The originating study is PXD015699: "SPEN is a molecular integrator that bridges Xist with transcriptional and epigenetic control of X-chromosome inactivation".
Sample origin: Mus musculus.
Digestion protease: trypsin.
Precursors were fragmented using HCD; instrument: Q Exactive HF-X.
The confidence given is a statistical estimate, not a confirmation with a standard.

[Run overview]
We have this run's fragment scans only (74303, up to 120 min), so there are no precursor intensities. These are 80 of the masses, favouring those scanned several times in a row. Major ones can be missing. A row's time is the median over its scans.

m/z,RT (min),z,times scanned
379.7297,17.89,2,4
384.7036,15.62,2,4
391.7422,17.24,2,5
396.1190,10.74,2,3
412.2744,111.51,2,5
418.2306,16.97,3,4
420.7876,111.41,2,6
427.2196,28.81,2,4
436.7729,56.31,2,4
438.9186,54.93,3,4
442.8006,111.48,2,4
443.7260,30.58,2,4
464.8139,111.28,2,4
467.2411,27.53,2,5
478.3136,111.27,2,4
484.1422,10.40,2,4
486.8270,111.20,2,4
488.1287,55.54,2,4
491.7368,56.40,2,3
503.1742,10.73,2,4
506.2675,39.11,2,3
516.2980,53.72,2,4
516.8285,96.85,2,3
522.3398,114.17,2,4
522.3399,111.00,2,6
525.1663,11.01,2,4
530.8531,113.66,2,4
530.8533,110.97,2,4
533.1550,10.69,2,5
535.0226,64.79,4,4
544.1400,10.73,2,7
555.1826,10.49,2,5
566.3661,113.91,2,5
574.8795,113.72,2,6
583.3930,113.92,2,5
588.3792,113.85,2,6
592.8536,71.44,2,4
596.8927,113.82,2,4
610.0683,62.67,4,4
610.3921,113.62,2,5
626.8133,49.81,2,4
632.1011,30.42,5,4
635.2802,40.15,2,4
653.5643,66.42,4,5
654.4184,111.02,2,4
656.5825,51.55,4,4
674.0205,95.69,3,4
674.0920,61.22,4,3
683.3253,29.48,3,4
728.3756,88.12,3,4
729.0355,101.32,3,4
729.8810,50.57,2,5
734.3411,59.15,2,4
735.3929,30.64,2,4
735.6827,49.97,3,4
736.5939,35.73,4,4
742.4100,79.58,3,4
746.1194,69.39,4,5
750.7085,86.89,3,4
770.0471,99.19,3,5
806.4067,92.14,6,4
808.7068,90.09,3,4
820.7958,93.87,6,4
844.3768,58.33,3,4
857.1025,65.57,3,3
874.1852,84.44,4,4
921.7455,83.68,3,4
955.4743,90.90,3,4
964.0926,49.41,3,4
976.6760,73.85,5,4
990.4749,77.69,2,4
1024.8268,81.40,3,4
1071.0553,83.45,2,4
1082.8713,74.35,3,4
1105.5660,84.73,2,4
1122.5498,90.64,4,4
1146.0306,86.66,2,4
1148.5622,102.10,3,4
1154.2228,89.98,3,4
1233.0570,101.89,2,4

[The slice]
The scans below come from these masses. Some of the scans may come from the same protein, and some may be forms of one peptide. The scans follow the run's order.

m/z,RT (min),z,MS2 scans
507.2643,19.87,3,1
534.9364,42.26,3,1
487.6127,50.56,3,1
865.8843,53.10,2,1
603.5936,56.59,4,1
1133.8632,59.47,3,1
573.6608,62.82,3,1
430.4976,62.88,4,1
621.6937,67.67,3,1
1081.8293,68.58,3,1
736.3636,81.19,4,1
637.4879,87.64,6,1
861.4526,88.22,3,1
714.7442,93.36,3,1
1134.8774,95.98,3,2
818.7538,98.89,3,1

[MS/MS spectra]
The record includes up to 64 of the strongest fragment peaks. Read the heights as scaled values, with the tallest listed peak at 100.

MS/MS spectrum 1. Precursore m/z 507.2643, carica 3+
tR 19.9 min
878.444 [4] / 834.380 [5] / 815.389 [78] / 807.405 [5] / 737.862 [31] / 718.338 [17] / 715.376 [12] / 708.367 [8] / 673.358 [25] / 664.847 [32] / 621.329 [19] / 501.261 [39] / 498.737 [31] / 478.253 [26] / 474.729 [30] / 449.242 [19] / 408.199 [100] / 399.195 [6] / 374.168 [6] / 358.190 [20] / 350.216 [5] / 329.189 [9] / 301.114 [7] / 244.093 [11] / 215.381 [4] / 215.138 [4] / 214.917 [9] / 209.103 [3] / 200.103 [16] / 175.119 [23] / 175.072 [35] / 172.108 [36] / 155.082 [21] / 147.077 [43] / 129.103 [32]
Annotated peaks: -
Hits: no confident match

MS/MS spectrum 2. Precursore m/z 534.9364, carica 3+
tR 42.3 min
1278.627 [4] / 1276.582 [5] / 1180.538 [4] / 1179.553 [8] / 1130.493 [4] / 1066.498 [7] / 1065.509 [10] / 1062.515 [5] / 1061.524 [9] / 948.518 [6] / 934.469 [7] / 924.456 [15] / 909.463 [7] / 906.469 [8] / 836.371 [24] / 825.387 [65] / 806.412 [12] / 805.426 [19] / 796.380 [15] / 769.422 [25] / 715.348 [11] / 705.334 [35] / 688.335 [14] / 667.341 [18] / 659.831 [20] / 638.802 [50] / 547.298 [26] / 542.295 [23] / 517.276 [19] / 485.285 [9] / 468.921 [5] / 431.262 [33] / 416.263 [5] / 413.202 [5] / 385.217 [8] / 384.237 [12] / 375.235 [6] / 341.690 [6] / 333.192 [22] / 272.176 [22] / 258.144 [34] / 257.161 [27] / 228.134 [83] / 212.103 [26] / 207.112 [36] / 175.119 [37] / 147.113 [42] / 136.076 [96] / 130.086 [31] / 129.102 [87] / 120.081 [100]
Annotated peaks:
  147.113 y1
  333.192 y2
  806.412 y6
  934.469 y7
  1065.509 y8
  1179.553 y9
  1276.582 y10
  638.802 y10(2+)
  688.335 y11(2+)
  228.134 b2
  129.102 y1-H2O
  130.086 y1-NH3
Hits:
  VQVPNMQDKTEWK (confidence 99%)
Protein: Splicing factor 3A subunit 1 (Sf3a1, Q8K4Z5)
Further peaks fit a co-eluting peptide: LRNYYDVHKELFQGVQK [z=4] - b3 384.237, y4 431.262, b4 547.298, b6 825.387, b7 924.456, y8 948.518, b8 1061.524

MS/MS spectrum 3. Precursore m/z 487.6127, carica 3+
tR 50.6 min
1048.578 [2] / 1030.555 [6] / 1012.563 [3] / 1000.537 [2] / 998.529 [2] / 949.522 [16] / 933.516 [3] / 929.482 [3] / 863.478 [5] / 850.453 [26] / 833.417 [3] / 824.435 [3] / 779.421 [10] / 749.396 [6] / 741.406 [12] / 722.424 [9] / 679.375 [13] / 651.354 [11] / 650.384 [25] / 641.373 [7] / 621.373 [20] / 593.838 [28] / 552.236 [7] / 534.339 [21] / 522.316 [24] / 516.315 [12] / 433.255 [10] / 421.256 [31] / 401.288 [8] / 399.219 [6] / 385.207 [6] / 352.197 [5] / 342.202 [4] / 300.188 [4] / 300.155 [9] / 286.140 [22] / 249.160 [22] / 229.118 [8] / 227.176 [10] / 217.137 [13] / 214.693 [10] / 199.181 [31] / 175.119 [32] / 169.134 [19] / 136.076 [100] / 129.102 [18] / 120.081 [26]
Annotated peaks:
  175.119 y1
  522.316 y4
  651.354 y5
  779.421 y6
  850.453 y7
  949.522 y8
  227.176 b2
  342.202 b3
  199.181 a2
  286.140 internal DAV
  300.155 internal LDA
  385.207 internal DAVV
Hits:
  ILDAVVAQEPLHR (confidence 99%)
Protein: 116 kDa U5 small nuclear ribonucleoprotein component (Eftud2, O08810)
Further peaks fit a co-eluting peptide: YLRPPNTSLFVR [z=3] - y3 421.256, b3 433.255, y4 534.339, y5 621.373, y6 722.424, b6 741.406, b8 929.482, y8 933.516

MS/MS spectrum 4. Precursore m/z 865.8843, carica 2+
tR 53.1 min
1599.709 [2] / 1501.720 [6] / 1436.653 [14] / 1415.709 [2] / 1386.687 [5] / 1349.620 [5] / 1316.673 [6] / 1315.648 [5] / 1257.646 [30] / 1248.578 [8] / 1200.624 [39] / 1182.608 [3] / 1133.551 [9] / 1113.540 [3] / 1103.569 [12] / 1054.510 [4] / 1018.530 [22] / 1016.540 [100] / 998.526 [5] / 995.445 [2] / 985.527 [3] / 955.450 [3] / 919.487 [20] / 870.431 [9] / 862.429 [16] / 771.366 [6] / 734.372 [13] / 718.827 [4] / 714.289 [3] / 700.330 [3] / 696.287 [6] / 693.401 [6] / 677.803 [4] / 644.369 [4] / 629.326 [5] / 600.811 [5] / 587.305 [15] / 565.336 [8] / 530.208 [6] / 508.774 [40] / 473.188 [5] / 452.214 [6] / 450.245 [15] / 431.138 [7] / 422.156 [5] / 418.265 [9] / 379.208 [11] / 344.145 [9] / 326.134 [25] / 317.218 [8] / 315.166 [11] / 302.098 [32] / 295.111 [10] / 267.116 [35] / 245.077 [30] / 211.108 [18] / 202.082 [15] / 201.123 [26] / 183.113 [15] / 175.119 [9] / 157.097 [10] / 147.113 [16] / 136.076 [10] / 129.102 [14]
Annotated peaks:
  175.119 y1
  379.208 y3
  450.245 y4
  587.305 y5
  734.372 y6
  862.429 y7
  1133.551 y10
  1248.578 y11
  1349.620 y12
  1436.653 y13
  718.827 y13(2+)
  1599.709 y14
  295.111 b2
  267.116 a2
  136.076 immonium Y
Hits:
  MYSTDDGVQFHAFGR (confidence 99%)
Protein: 116 kDa U5 small nuclear ribonucleoprotein component (Eftud2, O08810)

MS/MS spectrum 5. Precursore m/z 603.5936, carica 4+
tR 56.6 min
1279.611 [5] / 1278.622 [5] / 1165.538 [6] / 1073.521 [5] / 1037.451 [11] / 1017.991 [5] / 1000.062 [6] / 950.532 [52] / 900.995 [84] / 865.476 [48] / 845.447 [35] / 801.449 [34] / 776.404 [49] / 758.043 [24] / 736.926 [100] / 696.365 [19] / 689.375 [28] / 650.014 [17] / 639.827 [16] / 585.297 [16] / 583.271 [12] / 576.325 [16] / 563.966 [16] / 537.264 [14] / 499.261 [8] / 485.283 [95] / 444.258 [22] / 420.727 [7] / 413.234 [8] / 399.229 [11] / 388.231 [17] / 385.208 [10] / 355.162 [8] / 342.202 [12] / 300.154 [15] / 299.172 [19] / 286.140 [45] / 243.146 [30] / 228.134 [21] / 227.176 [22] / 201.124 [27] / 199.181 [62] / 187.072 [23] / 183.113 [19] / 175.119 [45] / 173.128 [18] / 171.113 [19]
Against scan 3, the neutral mass is about 950.53 Da heavier. Shared peaks include scan 3's b2, b3 and y1.
Annotated peaks:
  175.119 y1
  444.258 y4
  736.926 y14(2+)
  801.449 y15(2+)
  865.476 y16(2+)
  900.995 y17(2+)
  950.532 y18(2+)
  1000.062 y19(2+)
  227.176 b2
  342.202 b3
  199.181 a2
  171.113 internal AV
  187.072 internal DA
  286.140 internal DAV
  299.172 internal VAQ
  300.154 internal LDA
  355.162 internal QEP
  385.208 internal DAVV
Hits:
  ILDAVVAQEPLHRGGGQIIPTAR (confidence 99%)
Protein: 116 kDa U5 small nuclear ribonucleoprotein component (Eftud2, O08810)

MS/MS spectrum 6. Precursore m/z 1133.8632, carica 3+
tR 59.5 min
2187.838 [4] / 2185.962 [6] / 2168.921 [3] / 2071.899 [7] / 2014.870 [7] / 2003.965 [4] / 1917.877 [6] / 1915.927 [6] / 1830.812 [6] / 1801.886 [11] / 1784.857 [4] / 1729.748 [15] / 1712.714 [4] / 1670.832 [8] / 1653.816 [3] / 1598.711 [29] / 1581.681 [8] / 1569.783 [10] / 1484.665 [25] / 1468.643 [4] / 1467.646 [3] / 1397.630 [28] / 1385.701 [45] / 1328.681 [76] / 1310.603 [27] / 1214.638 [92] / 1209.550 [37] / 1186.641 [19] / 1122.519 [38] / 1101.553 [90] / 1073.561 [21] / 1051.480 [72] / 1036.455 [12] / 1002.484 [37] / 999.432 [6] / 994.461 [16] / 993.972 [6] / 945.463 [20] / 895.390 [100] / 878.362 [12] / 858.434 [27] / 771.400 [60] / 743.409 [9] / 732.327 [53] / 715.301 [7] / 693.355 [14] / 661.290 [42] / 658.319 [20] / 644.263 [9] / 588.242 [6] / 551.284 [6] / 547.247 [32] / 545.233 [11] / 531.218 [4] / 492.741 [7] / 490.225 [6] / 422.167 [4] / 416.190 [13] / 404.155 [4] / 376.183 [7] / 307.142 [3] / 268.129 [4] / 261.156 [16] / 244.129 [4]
Annotated peaks:
  261.156 y2
  376.183 y3
  490.225 y4
  547.247 y5
  661.290 y6
  732.327 y7
  895.390 y8
  994.461 y9
  1051.480 y10
  1122.519 y11
  1209.550 y12
  1310.603 y13
  1397.630 y14
  1484.665 y15
  1598.711 y16
  1729.748 y17
  2014.870 y20
  2071.899 y21
  1036.455 y21(2+)
  2185.962 y22
  416.190 b4
  545.233 b5
  658.319 b6
  771.400 b7
  858.434 b8
  945.463 b9
  1002.484 b10
  1101.553 b11
  551.284 b11(2+)
  1214.638 b12
  1328.681 b13
  1385.701 b14
  693.355 b14(2+)
  1569.783 b16
  1670.832 b17
  1801.886 b18
  1915.927 b19
  244.129 y2-NH3
  644.263 y6-NH3
  715.301 y7-NH3
  878.362 y8-NH3
  1467.646 y15-NH3
  1581.681 y16-NH3
  1712.714 y17-NH3
  999.432 y20-NH3(2+)
  2168.921 y22-NH3
  492.741 b10-H2O(2+)
  1653.816 b17-NH3
  1784.857 b18-NH3
  743.409 a7
  1073.561 a11
  1186.641 a12
  1468.643 y15-NH3 isotope
Hits:
  RGSDELLSSGVINGPSTMNSSTSAGVYANGNDNK (confidence 99%)
Protein: Polypyrimidine tract-binding protein 3 (Ptbp3, G3UXA6)

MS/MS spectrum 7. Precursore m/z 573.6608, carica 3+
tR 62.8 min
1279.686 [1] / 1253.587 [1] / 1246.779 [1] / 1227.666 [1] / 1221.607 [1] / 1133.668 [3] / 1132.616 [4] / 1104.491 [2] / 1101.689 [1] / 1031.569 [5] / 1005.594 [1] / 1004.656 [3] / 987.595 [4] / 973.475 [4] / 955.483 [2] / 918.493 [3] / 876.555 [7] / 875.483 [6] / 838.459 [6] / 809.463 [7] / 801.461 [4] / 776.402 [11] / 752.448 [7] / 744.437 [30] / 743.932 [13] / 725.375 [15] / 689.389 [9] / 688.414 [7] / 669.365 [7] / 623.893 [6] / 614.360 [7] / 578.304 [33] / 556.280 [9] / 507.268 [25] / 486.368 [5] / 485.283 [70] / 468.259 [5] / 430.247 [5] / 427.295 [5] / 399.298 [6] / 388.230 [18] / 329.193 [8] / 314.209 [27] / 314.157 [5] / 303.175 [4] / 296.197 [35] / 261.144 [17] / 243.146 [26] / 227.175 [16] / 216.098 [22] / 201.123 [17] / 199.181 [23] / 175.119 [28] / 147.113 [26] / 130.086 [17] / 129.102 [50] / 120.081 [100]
Annotated peaks:
  147.113 y1
  486.368 y4
  876.555 y7
  1004.656 y8
  1246.779 y10
  623.893 y10(2+)
  688.414 y11(2+)
  752.448 y12(2+)
  809.463 y13(2+)
  216.098 b2
  129.102 y1-H2O
  130.086 y1-NH3
  743.932 y12-NH3(2+)
  120.081 immonium F
Hits:
  TNQELEKFKDLLLK (confidence 99%)
Protein: Rac GTPase-activating protein 1 (Racgap1, Q9WVM1)

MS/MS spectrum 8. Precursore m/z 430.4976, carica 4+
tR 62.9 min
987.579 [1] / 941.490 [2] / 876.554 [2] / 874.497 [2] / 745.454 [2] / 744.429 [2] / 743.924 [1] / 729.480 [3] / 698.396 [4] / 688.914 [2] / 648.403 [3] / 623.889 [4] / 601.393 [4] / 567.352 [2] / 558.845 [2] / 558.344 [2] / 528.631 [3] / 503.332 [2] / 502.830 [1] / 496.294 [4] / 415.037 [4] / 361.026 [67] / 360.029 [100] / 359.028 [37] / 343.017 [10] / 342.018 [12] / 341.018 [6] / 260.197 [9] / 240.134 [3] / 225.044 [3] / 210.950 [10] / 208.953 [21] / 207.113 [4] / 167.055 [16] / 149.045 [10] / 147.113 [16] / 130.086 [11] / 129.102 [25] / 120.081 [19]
Same neutral mass as scan 7, in a different charge state and at about the same time. Shared peaks include scan 7's y1, y7 and y10(2+).
Annotated peaks:
  147.113 y1
  260.197 y2
  601.393 y5
  729.480 y6
  876.554 y7
  502.830 y8(2+)
  567.352 y9(2+)
  623.889 y10(2+)
  129.102 y1-H2O
  130.086 y1-NH3
  558.344 y9-H2O(2+)
  558.845 y9-NH3(2+)
  743.924 y12-NH3(2+)
  120.081 immonium F
  503.332 y8(2+) isotope
  744.429 y12-NH3(2+) isotope
Hits:
  TNQELEKFKDLLLK (confidence 99%)
Protein: Rac GTPase-activating protein 1 (Racgap1, Q9WVM1)

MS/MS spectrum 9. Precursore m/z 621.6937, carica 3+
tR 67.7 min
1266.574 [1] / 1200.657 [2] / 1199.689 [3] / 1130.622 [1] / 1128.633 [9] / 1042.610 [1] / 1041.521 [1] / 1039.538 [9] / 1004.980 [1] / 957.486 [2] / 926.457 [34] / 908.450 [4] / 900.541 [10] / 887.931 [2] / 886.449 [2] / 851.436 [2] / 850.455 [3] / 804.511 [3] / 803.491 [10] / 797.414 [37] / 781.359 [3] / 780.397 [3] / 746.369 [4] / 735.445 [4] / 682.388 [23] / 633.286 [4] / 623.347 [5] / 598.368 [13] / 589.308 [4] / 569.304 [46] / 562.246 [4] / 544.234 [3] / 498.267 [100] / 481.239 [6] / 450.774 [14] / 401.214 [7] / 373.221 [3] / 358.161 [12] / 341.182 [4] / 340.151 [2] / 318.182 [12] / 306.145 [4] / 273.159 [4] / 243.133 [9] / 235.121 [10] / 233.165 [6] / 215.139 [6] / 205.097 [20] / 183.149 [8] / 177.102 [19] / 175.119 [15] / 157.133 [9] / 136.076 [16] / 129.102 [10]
Annotated peaks:
  175.119 y1
  803.491 y7
  900.541 y8
  450.774 y8(2+)
  1128.633 y10
  735.445 b8
  183.149 a2
Hits:
  LPPGSVIAPMPPIIHAPR (confidence 90%)
Protein: Splicing factor 3A subunit 1 (Sf3a1, Q8K4Z5)
Further peaks fit a co-eluting peptide: GFLEDLAPPER [z=2] - b2 205.097, b3 318.182, y3 401.214, y4 498.267, y5 569.304, y6 682.388, b7 746.369, y7 797.414, y8 926.457, y9 1039.538

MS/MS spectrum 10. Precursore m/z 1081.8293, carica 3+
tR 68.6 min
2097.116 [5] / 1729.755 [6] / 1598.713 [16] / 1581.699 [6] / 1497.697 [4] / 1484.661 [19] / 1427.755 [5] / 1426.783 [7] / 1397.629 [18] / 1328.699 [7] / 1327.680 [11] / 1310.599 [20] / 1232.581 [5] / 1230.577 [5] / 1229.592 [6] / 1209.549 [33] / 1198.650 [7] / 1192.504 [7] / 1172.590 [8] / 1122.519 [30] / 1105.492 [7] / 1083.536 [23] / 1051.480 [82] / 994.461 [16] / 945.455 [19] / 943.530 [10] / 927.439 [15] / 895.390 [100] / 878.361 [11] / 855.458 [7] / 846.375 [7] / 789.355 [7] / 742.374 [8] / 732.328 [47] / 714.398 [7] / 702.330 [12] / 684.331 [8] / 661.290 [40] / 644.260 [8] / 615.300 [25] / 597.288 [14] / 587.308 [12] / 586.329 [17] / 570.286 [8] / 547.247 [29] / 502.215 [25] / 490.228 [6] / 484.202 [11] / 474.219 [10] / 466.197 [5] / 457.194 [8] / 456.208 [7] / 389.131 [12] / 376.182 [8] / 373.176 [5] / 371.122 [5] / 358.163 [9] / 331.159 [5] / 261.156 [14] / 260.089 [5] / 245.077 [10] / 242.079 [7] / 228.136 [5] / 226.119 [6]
Relative to scan 6, the neutral mass is about 156.10 Da lighter. The peaks in common include scan 6's y10, y11, y12, y13, y14, y15, y16 and y17. Moved by the same mass: that scan's b4 to 260.089 (b3 here), b5 to 389.131 (b4 here), b6 to 502.215 (b5 here), b7 to 615.300 (b6 here), b8 to 702.330 (b7 here).
Annotated peaks:
  261.156 y2
  376.182 y3
  490.228 y4
  547.247 y5
  661.290 y6
  732.328 y7
  895.390 y8
  994.461 y9
  1051.480 y10
  1122.519 y11
  1209.549 y12
  1310.599 y13
  1397.629 y14
  1484.661 y15
  1598.713 y16
  1729.755 y17
  260.089 b3
  389.131 b4
  502.215 b5
  615.300 b6
  702.330 b7
  789.355 b8
  846.375 b9
  945.455 b10
  1172.590 b12
  1229.592 b13
  644.260 y6-NH3
  878.361 y8-NH3
  1105.492 y11-NH3
  242.079 b3-H2O
  371.122 b4-H2O
  484.202 b5-H2O
  597.288 b6-H2O
  927.439 b10-H2O
  1497.697 b16-NH3
  474.219 a5
  587.308 a6
  228.136 internal IN
  245.077 internal DE
  331.159 internal SSGV
  358.163 internal DEL
Hits:
  GSDELLSSGVINGPSTMNSSTSAGVYANGNDNK (confidence 99%)
Protein: Polypyrimidine tract-binding protein 3 (Ptbp3, G3UXA6)

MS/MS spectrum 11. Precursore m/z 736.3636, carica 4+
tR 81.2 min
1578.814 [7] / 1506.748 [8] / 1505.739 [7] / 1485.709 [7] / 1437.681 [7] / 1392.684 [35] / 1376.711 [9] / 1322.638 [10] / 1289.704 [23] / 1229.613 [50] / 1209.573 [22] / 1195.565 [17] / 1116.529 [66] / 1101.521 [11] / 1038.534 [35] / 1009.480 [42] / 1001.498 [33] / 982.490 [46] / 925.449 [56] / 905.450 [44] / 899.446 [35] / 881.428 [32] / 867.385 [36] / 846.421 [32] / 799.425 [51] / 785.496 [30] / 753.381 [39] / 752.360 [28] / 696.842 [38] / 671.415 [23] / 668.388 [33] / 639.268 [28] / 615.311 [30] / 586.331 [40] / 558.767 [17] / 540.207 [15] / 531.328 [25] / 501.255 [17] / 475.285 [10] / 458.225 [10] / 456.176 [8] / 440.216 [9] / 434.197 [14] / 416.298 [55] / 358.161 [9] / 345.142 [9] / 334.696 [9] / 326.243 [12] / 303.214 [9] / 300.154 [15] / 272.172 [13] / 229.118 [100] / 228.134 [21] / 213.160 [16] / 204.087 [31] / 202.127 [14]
Annotated peaks:
  303.214 y2
  416.298 y3
  531.328 y4
  668.388 y5
  334.696 y5(2+)
  799.425 y6
  1001.498 y8
  501.255 y8(2+)
  1116.529 y9
  558.767 y9(2+)
  1229.613 y10
  615.311 y10(2+)
  1392.684 y11
  696.842 y11(2+)
  753.381 y12(2+)
  846.421 y14(2+)
  925.449 y16(2+)
  1038.534 y18(2+)
  905.450 y24(3+)
  229.118 b2
  358.161 b3
  867.385 b8
  434.197 b8(2+)
  1437.681 b14
  213.160 internal VI
  300.154 internal GEL
  326.243 internal VIL
  345.142 internal GTGE
Hits:
  VEESGEHVILGTGELYLDCVMHDLRK (confidence 99%)
Protein: 116 kDa U5 small nuclear ribonucleoprotein component (Eftud2, O08810)

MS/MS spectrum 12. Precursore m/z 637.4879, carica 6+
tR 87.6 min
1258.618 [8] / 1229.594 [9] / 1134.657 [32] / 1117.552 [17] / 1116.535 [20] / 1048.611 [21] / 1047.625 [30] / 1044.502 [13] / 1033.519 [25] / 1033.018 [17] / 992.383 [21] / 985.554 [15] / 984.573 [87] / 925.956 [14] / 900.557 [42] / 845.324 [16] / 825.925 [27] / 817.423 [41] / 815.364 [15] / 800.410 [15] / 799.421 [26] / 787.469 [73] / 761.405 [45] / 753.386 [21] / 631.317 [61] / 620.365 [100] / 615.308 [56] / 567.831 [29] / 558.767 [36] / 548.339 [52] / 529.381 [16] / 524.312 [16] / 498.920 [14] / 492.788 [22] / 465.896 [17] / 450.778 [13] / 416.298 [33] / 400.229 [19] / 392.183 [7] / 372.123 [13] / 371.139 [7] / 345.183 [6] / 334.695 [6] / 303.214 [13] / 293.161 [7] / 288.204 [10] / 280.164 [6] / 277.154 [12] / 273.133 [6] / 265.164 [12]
Compared with scan 11, the neutral mass is about 877.46 Da heavier. The peaks in common include scan 11's y3, y5(2+), y6, y9, y9(2+), y10, y10(2+) and y12(2+).
Annotated peaks:
  303.214 y2
  416.298 y3
  334.695 y5(2+)
  799.421 y6
  1116.535 y9
  558.767 y9(2+)
  1229.594 y10
  615.308 y10(2+)
  753.386 y12(2+)
  631.317 b6-H2O
  392.183 internal YLD
Hits:
  SYPSLTTKVEESGEHVILGTGELYLDCVMHDLRK (confidence 60%)
Protein: 116 kDa U5 small nuclear ribonucleoprotein component (Eftud2, O08810), if the peptide is right

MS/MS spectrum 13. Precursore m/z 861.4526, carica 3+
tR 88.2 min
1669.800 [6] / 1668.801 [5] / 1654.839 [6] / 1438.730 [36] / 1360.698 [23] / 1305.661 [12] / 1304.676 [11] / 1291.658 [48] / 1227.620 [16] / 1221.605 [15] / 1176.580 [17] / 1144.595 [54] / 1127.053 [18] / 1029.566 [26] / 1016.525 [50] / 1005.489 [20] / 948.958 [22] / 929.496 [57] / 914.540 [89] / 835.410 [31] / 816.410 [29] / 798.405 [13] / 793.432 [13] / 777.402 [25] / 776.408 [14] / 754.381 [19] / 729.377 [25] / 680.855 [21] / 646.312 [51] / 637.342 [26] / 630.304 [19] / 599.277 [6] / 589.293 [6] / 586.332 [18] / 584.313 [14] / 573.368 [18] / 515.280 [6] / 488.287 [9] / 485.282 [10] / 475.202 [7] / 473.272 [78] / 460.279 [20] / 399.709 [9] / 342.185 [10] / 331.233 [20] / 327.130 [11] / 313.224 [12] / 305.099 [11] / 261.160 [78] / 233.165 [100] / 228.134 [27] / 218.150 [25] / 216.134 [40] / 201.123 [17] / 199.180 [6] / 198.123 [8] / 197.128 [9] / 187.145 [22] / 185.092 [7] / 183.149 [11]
Annotated peaks:
  218.150 y2
  331.233 y3
  460.279 y4
  573.368 y5
  914.540 y8
  1029.566 y9
  1144.595 y10
  1291.658 y11
  1227.620 y22(2+)
  515.280 b5
  630.304 b6
  729.377 b7
  816.410 b8
  929.496 b9
  1016.525 b10
  1438.730 b13
  777.402 b14(2+)
  1668.801 b15
  948.958 b17(2+)
  1005.489 b18(2+)
  201.123 y2-NH3
  313.224 y3-H2O
  798.405 b8-H2O
  399.709 b8-H2O(2+)
  637.342 b12-H2O(2+)
  198.123 internal SK-H2O
  216.134 internal SK
  342.185 internal PML
  584.313 internal PMLLE
  1669.800 b15 isotope
Hits:
  KGLSEDVSISKFFDDPMLLELAK (confidence 99%)
Protein: 116 kDa U5 small nuclear ribonucleoprotein component (Eftud2, O08810)

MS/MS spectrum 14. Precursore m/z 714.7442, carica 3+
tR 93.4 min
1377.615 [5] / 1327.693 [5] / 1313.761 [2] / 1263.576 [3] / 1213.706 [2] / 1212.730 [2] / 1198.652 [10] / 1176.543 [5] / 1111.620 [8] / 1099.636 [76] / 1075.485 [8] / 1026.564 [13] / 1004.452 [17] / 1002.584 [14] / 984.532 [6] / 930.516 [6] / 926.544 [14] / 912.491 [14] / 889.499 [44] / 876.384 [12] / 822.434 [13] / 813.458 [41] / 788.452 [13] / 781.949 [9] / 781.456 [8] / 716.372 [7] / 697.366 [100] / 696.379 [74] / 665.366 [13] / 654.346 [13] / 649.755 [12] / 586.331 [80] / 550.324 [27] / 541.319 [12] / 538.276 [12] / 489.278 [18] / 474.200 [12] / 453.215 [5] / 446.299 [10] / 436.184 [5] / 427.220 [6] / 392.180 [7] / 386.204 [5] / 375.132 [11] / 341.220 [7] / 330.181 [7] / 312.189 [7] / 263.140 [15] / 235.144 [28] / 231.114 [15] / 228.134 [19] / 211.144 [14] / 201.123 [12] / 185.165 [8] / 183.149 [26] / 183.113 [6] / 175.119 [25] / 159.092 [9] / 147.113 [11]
Annotated peaks:
  147.113 y1
  446.299 y4
  788.452 y7
  889.499 y8
  1002.584 y9
  1099.636 y10
  550.324 y10(2+)
  1212.730 y11
  1313.761 y12
  228.134 b2
  541.319 y10-H2O(2+)
  665.366 b7-NH3
  912.491 b9-H2O
  1026.564 b10-NH3
  312.189 internal TLP
  427.220 internal PLTD
  654.346 internal PLTDQV
Hits:
  LNGQGLVFTLPLTDQVSVIK (confidence 90%)
Protein: Splicing factor 3A subunit 1 (Sf3a1, Q8K4Z5)

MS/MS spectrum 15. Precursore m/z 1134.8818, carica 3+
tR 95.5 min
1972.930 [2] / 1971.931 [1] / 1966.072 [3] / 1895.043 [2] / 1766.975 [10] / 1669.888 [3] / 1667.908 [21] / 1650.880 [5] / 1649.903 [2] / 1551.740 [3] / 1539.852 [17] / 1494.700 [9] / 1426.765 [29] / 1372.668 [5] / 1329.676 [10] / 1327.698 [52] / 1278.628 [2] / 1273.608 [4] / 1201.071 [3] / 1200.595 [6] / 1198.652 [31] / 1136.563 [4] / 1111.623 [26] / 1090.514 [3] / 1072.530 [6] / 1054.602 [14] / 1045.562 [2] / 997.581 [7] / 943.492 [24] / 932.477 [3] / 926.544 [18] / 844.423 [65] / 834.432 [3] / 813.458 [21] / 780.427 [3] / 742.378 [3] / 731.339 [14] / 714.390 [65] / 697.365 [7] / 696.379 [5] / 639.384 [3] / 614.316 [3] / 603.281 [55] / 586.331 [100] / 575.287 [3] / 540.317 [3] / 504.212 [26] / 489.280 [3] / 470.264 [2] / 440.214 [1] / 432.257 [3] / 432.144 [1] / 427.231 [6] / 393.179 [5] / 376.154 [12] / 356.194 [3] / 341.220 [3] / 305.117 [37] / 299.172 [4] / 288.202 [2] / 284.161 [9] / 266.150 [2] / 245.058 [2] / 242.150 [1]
Annotated peaks:
  834.432 y7
  575.287 y10(2+)
  1278.628 y11
  1494.700 y13
  1971.931 y17
  1200.595 y21(2+)
  1372.668 y25(2+)
  284.161 b3-H2O
  1972.930 y17 isotope
Hits:
  LSTIDESGSILSDISFDKTDESLDWDSSLVK (confidence 60%)
Protein: Rac GTPase-activating protein 1 (Racgap1, Q9WVM1), if the peptide is right

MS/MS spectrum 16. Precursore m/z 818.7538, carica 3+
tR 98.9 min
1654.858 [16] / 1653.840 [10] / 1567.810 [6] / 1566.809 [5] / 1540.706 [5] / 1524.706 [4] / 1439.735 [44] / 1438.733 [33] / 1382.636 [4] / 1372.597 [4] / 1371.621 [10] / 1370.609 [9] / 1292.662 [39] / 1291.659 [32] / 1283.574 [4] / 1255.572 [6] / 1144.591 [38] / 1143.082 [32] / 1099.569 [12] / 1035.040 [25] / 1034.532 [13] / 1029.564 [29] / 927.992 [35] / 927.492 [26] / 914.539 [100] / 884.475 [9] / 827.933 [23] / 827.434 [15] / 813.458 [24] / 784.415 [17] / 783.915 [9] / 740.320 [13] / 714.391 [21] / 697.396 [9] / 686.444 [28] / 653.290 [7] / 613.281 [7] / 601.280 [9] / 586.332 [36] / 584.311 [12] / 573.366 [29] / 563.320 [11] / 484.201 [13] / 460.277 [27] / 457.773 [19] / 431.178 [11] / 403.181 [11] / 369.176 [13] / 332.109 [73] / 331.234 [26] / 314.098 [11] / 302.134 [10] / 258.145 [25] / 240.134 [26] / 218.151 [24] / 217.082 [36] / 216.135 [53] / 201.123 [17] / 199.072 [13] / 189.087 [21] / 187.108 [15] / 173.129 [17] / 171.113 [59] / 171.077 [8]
Compared with scan 13, this peptide measures about 128.10 Da lighter. The peaks in common include that scan's y2, y3, y4, y5, y8, y9, y10 and y11. Moved by the same mass: that scan's b7 to 601.280 (b6 here), b15 to 1540.706 (b14 here).
Annotated peaks:
  218.151 y2
  331.234 y3
  460.277 y4
  573.366 y5
  686.444 y6
  914.539 y8
  457.773 y8(2+)
  1029.564 y9
  1144.591 y10
  1291.659 y11
  1438.733 y12
  1566.809 y13
  783.915 y13(2+)
  1653.840 y14
  827.434 y14(2+)
  927.492 y16(2+)
  1034.532 y18(2+)
  171.113 b2
  258.145 b3
  601.280 b6
  1540.706 b14
  201.123 y2-NH3
  240.134 b3-H2O
  369.176 b4-H2O
  484.201 b5-H2O
  1292.662 b12-H2O
  187.108 internal VS
  189.087 internal SE-CO
  199.072 internal SE-H2O
  216.135 internal SK
  217.082 internal SE
  302.134 internal DVS
  314.098 internal SED-H2O
  332.109 internal SED
  431.178 internal SEDV
  584.311 internal PMLLE
  697.396 internal PMLLEL
  827.933 y14(2+) isotope
  927.992 y16(2+) isotope
  1035.040 y18(2+) isotope
  1439.735 y12 isotope
  1567.810 y13 isotope
Hits:
  GLSEDVSISKFFDDPMLLELAK (confidence 99%)
Protein: 116 kDa U5 small nuclear ribonucleoprotein component (Eftud2, O08810)

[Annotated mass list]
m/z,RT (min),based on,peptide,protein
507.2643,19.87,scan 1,no label,-
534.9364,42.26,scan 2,VQVPNMQDKTEWK,Sf3a1
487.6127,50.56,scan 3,ILDAVVAQEPLHR,Eftud2
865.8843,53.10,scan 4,MYSTDDGVQFHAFGR,Eftud2
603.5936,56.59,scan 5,ILDAVVAQEPLHRGGGQIIPTAR,Eftud2
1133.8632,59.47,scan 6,RGSDELLSSGVINGPSTMNSSTSAGVYANGNDNK,Ptbp3
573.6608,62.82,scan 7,TNQELEKFKDLLLK,Racgap1
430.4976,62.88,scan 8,TNQELEKFKDLLLK,Racgap1
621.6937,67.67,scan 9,LPPGSVIAPMPPIIHAPR,Sf3a1
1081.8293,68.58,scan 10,GSDELLSSGVINGPSTMNSSTSAGVYANGNDNK,Ptbp3
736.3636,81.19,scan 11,VEESGEHVILGTGELYLDCVMHDLRK,Eftud2
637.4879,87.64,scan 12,SYPSLTTKVEESGEHVILGTGELYLDCVMHDLRK (uncertain),"Eftud2, if the peptide is right"
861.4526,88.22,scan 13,KGLSEDVSISKFFDDPMLLELAK,Eftud2
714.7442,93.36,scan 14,LNGQGLVFTLPLTDQVSVIK,Sf3a1
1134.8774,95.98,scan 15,LSTIDESGSILSDISFDKTDESLDWDSSLVK (uncertain),"Racgap1, if the peptide is right"
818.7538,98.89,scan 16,GLSEDVSISKFFDDPMLLELAK,Eftud2

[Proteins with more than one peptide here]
- Scans 2, 9 and 14: 3 peptides of Splicing factor 3A subunit 1 (Sf3a1, Q8K4Z5). These scans cover residues 606-623 and 707-739 of its 791 residues.
- Scans 3, 4, 5, 11, 13 and 16: 6 peptides of 116 kDa U5 small nuclear ribonucleoprotein component (Eftud2, O08810). These scans cover residues 480-494, 620-645, 790-812 and 940-962 of its 971 residues. Scan 12 may belong here too.
- Scans 6 and 10: 2 peptides of Polypyrimidine tract-binding protein 3 (Ptbp3, G3UXA6). These scans cover residues 15-48 of its 554 residues.